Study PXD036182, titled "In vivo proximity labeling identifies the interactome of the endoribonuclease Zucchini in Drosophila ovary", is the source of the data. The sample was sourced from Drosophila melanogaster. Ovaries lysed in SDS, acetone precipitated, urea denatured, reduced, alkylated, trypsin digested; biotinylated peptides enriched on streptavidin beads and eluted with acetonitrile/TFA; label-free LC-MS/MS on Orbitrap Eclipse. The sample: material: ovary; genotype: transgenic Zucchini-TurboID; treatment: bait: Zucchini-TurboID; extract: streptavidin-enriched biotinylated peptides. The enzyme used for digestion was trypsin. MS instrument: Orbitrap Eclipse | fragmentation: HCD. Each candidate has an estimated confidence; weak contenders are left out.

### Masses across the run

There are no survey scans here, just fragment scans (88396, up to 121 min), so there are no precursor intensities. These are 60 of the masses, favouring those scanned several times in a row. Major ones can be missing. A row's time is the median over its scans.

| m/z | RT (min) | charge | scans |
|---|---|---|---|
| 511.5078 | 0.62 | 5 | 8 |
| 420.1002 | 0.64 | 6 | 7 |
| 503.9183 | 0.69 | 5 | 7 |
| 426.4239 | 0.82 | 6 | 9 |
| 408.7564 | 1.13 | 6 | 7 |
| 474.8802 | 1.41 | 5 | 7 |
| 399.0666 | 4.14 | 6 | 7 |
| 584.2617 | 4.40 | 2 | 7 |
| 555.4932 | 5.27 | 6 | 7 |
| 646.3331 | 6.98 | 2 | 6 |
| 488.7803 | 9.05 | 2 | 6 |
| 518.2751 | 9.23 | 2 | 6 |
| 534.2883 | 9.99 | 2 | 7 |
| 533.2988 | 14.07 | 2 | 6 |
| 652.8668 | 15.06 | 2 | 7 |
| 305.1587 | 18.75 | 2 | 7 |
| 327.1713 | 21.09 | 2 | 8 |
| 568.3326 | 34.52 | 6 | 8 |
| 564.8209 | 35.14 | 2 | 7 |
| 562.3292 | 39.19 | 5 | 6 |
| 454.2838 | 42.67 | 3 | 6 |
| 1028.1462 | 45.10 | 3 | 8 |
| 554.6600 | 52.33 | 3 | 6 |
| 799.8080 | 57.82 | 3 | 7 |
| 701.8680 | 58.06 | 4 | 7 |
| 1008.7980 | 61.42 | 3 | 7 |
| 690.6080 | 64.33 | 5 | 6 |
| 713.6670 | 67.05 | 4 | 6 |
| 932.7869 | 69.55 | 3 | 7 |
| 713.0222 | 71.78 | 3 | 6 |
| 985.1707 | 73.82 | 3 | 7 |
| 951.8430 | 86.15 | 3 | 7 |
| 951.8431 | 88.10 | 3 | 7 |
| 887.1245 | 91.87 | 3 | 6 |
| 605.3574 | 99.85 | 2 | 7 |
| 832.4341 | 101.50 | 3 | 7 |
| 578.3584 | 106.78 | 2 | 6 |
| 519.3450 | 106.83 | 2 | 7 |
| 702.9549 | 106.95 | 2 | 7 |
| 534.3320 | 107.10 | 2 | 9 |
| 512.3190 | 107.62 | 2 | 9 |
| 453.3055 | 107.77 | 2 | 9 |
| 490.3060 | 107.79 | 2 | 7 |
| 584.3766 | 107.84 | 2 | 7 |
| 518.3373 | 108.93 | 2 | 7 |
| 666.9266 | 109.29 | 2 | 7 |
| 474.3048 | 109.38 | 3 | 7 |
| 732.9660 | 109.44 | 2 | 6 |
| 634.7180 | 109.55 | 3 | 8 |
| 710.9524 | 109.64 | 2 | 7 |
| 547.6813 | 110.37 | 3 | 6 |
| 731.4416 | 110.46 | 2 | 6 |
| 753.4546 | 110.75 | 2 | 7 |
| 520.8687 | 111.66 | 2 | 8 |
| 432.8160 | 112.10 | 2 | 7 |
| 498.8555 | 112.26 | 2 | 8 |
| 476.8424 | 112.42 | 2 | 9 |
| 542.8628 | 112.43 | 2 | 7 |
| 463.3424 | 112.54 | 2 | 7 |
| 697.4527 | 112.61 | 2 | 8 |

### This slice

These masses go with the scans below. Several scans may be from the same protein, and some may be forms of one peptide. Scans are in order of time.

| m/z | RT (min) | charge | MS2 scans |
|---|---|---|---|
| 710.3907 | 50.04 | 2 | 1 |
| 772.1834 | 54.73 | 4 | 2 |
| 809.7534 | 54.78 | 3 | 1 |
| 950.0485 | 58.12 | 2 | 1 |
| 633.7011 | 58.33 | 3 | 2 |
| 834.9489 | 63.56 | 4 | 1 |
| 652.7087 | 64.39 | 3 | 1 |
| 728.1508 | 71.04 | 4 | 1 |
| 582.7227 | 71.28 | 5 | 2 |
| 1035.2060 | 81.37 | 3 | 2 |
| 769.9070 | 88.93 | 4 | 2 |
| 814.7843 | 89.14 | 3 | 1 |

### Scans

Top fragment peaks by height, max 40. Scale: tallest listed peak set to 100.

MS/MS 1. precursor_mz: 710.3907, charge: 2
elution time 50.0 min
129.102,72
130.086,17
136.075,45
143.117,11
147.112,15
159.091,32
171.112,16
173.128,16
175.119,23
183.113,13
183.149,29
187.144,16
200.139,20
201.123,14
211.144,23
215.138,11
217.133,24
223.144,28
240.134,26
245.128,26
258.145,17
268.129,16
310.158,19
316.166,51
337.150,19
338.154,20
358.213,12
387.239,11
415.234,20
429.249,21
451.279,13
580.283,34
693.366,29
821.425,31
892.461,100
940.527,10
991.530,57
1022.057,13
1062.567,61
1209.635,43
Shortlist:
1. LPFAVAQIGNSFR - 99%
Labelled peaks:
143.117	internal AV-CO
171.112	internal AV
175.119	y1
183.149	a2
211.144	b2
217.133	internal PF-CO
245.128	internal PF
316.166	internal PFA
358.213	b3
415.234	internal PFAV
429.249	b4
580.283	y5
693.366	y6
821.425	y7
892.461	y8
991.530	y9
1062.567	y10
1209.635	y11

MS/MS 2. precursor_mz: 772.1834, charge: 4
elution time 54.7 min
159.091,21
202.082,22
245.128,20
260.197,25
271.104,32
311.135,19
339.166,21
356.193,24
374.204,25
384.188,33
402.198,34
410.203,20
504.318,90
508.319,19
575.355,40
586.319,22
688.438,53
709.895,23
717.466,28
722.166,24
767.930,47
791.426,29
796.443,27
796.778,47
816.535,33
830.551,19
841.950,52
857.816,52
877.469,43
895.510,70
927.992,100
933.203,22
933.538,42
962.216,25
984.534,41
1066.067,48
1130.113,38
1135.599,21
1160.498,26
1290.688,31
Shortlist: no confident match

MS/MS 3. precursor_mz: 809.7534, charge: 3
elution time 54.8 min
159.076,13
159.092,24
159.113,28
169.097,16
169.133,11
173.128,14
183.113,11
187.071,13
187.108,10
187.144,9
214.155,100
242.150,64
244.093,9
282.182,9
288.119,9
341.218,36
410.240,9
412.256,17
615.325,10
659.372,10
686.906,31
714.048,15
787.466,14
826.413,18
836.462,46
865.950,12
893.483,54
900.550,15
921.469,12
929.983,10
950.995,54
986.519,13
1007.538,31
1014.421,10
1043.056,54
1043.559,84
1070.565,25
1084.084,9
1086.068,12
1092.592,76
Shortlist:
1. DATPALQAEC(+57.02)EDIIIKLDGLNK - 90%
Labelled peaks:
159.076	a2
187.071	b2
288.119	b3
659.372	y6
714.048	y19+++
787.466	y7
865.950	y15++
900.550	y8
921.469	y16-NH3++
929.983	y16++
986.519	y17++
1070.565	y19++

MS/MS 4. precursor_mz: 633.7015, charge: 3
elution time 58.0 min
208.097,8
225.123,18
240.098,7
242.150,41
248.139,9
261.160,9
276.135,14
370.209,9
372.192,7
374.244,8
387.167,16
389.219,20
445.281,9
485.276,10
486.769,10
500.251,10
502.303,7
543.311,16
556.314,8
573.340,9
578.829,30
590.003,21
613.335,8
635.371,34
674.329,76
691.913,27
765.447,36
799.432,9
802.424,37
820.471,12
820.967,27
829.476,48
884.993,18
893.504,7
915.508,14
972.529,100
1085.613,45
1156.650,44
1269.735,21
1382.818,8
Shortlist:
1. IQQFLLAIGIKPEC(+57.02)LR - 99%
Labelled peaks:
225.123	b2-NH3
242.150	b2
248.139	internal QF-CO
261.160	internal FL
276.135	internal QF
370.209	b3
374.244	internal FLL
389.219	internal QFL
445.281	internal FLLA
486.769	y8++
500.251	b4-NH3
502.303	internal QFLL
543.311	y9++
578.829	y10++
613.335	b5-NH3
635.371	y11++
674.329	y5
691.913	y12++
765.447	y13++
802.424	y6
820.471	y14-H2O++
820.967	y14-NH3++
829.476	y14++
884.993	y15-NH3++
893.504	y15++
915.508	y7
972.529	y8
1085.613	y9
1156.650	y10
1269.735	y11
1382.818	y12

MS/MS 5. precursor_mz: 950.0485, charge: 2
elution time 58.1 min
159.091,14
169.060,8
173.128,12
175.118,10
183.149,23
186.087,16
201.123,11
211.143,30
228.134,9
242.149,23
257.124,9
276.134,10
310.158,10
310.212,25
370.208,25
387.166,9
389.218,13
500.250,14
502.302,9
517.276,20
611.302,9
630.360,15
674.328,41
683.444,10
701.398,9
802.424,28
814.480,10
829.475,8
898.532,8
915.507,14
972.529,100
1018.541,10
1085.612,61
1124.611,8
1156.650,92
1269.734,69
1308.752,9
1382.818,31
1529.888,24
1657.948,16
The same neutral mass as scan 4, at another charge and at about the same time. The peaks in common include scan 4's y6, y7, y8, y9, y10, y11, y12 and y14++.
Shortlist:
1. IQQFLLAIGIKPEC(+57.02)LR - 99%
Labelled peaks:
175.118	y1
242.149	b2
257.124	internal QQ
276.134	internal QF
370.208	b3
389.218	internal QFL
500.250	b4-NH3
502.302	internal QFLL
517.276	b4
630.360	b5
674.328	y5
802.424	y6
814.480	b7
829.475	y14++
915.507	y7
972.529	y8
1085.612	y9
1156.650	y10
1269.734	y11
1382.818	y12
1529.888	y13
1657.948	y14

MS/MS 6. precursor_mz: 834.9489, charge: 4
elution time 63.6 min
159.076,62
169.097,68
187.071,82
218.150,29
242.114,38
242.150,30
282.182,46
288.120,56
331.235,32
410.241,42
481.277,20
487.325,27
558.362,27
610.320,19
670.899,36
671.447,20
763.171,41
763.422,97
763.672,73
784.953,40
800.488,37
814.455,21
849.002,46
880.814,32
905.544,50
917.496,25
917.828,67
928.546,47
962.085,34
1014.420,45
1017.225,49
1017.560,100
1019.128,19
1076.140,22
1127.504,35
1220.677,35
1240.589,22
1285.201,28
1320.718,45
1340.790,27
Against scan 3, this peptide measures about 909.53 Da heavier. The peaks in common include scan 3's b2 and b3. Shifted by that mass, divided by the ion's charge: scan 3's y15++ to 1320.718 (y24++ here), y19+++ to 1017.225 (y28+++ here).
Shortlist:
1. DATPALQAEC(+57.02)EDIIIKLDGLNKQELAGVLAK - 99%
Labelled peaks:
159.076	a2
169.097	internal PA
187.071	b2
218.150	y2
242.150	internal LQ
282.182	internal PAL
288.120	b3
331.235	y3
410.241	internal PALQ
481.277	internal PALQA
487.325	y5
558.362	y6
610.320	internal PALQAE
670.899	y13++
671.447	y7
763.171	y28++++
763.422	y28++++ isotope
763.672	y28++++ 2nd isotope
784.953	y15++
800.488	y8
849.002	y16++
880.814	y24+++
905.544	y17++
928.546	y9
962.085	y18++
1017.225	y28+++
1017.560	y28+++ isotope
1076.140	y20++
1220.677	y22++
1285.201	y23++
1320.718	y24++
1340.790	y13

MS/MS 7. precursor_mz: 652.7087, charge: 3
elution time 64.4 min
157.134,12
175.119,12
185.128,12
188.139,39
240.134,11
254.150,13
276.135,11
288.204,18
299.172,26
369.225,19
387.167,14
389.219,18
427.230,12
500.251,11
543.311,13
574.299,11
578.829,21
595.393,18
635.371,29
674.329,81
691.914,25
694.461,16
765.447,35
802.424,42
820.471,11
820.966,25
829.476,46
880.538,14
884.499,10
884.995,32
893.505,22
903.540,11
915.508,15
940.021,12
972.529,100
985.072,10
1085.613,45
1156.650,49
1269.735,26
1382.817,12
Compared with scan 4, this peptide measures about 57.02 Da heavier. Recurring here: scan 4's y10++, y11, y11++, y12, y12++, y13++, y14++ and y15++. Shifted by that mass: scan 4's b2 to 299.172, b3 to 427.230.
Shortlist:
1. (+57.02)-IQQFLLAIGIKPEC(+57.02)LR - 70%
Labelled peaks:
157.134	internal LA-CO
175.119	y1
185.128	internal LA
276.135	internal QF
288.204	y2
299.172	b2
389.219	internal QFL
427.230	b3
543.311	y9++
574.299	b4
578.829	y10++
635.371	y11++
674.329	y5
691.914	y12++
765.447	y13++
802.424	y6
820.471	y14-H2O++
820.966	y14-NH3++
829.476	y14++
884.499	y15-H2O++
884.995	y15-NH3++
893.505	y15++
915.508	y7
972.529	y8
1085.613	y9
1156.650	y10
1269.735	y11
1382.817	y12

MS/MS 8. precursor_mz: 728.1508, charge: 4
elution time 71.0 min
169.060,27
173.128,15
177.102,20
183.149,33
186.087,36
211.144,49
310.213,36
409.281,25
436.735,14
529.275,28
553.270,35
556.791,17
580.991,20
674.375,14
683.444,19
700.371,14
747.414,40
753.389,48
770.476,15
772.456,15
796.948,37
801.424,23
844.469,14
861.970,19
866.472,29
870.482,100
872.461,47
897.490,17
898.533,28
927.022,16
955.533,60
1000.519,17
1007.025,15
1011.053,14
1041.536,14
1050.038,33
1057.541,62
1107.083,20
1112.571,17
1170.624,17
Shortlist:
1. GFLRPETAQGIFVNFKRLLEFNQGK - 90%
Labelled peaks:
177.102	a2
186.087	internal QG
436.735	b8++
529.275	b10++
700.371	b6
747.414	y12++
796.948	y13++
801.424	b7
844.469	a8
861.970	y14-NH3++
870.482	y14++
872.461	b8
927.022	y15++
955.533	y16++
1000.519	b9
1011.053	y17-NH3++
1057.541	b10
1170.624	b11

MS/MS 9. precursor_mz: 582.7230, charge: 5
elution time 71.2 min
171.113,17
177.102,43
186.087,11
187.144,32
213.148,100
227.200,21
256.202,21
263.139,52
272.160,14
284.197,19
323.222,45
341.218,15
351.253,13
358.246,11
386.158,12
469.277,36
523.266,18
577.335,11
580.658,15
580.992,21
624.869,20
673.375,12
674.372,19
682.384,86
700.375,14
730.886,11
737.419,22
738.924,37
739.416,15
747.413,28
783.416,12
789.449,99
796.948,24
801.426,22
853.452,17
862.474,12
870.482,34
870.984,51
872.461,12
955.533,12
The same neutral mass as scan 8, in a different charge state and at about the same time. The peaks in common include scan 8's b6, b7, b8, y12++, y13++, y14++ and y16++.
Shortlist:
1. GFLRPETAQGIFVNFKRLLEFNQGK - 90%
Labelled peaks:
177.102	a2
580.658	y14+++
580.992	y14+++ isotope
700.375	b6
747.413	y12++
783.416	b7-H2O
796.948	y13++
801.426	b7
870.482	y14++
870.984	y14++ isotope
872.461	b8
955.533	y16++

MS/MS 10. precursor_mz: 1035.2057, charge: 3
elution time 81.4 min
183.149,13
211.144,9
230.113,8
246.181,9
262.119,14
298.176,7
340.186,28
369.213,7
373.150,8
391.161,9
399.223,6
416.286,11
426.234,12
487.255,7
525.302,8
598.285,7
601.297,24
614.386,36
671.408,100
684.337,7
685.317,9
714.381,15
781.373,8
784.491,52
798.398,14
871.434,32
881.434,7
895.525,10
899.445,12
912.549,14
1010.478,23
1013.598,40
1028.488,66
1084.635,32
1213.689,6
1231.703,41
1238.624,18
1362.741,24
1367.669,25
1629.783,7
Shortlist:
1. SPLTGNDLTEPIEFNLMFATQIGPTGLVK - 99%
Labelled peaks:
183.149	internal PL-CO
211.144	internal PL
230.113	internal TQ
246.181	y2
262.119	internal FN
298.176	b3
340.186	internal EPI
369.213	internal PLTG
373.150	internal EFN-H2O
391.161	internal EFN
399.223	b4
416.286	y4
487.255	internal PIEF
598.285	internal PLTGND
601.297	internal PIEFN
614.386	y6
671.408	y7
685.317	b7
714.381	internal PIEFNL
781.373	b8-NH3
784.491	y8
798.398	b8
881.434	b9-H2O
895.525	y9-NH3
899.445	b9
912.549	y9
1010.478	b10-H2O
1013.598	y10
1028.488	b10
1084.635	y11
1213.689	y12-H2O
1231.703	y12
1238.624	b12
1362.741	y13
1367.669	b13

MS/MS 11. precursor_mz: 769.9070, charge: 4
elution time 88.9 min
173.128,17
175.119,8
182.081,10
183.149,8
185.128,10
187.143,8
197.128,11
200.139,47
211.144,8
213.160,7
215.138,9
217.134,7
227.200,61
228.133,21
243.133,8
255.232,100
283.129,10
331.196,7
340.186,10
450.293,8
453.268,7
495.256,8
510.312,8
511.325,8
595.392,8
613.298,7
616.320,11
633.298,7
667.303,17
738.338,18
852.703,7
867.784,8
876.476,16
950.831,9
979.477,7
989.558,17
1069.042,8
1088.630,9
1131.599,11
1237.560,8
Shortlist:
1. NITDALAKLSLEEITKVEEQLAGDGQYK - 90%
Labelled peaks:
200.139	a2
228.133	b2
495.256	y4
667.303	y6
738.338	y7
979.477	y9
1069.042	y19++
1237.560	y11

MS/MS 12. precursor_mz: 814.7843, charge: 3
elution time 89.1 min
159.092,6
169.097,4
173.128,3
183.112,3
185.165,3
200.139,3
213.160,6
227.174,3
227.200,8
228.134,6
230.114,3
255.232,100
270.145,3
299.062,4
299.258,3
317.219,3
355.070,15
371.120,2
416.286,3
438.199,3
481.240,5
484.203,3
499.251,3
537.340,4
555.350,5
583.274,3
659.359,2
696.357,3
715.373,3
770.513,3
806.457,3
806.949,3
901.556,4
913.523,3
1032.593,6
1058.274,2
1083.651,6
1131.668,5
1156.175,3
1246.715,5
Shortlist:
1. EDGSIVIVPATQTVMMQLLVGIK - 90%
Labelled peaks:
317.219	y3
371.120	b4-H2O
416.286	y4
484.203	b5-H2O
583.274	b6-H2O
696.357	b7-H2O
770.513	y7
806.457	y15-H2O++
806.949	y15-NH3++
901.556	y8
1032.593	y9
1131.668	y10

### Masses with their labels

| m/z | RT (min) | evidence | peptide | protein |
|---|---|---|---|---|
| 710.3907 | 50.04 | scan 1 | LPFAVAQIGNSFR | GlyRS |
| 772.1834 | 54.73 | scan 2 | not assigned | - |
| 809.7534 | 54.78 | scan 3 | DATPALQAEC(+57.02)EDIIIKLDGLNK | GlyRS |
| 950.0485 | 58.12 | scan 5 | IQQFLLAIGIKPEC(+57.02)LR | GlyRS |
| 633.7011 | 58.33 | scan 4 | IQQFLLAIGIKPEC(+57.02)LR | GlyRS |
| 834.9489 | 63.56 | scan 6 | DATPALQAEC(+57.02)EDIIIKLDGLNKQELAGVLAK | GlyRS |
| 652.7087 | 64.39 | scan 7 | (+57.02)-IQQFLLAIGIKPEC(+57.02)LR (uncertain) | GlyRS, if the peptide is right |
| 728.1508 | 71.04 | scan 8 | GFLRPETAQGIFVNFKRLLEFNQGK | GlyRS |
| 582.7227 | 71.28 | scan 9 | GFLRPETAQGIFVNFKRLLEFNQGK | GlyRS |
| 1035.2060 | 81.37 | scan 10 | SPLTGNDLTEPIEFNLMFATQIGPTGLVK | GlyRS |
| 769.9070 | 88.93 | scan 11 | NITDALAKLSLEEITKVEEQLAGDGQYK | GlyRS |
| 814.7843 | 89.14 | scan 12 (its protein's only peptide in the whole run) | EDGSIVIVPATQTVMMQLLVGIK | Rbcn-3B (rests on one peptide) |

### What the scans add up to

- Scans 1, 3, 4, 5, 6, 8, 9, 10 and 11: 7 peptides of Glycine--tRNA ligase (GlyRS, Q9VUK8). These scans cover residues 262-292, 297-363, 445-460 and 546-573 of its 765 residues. Scan 7 may belong here too.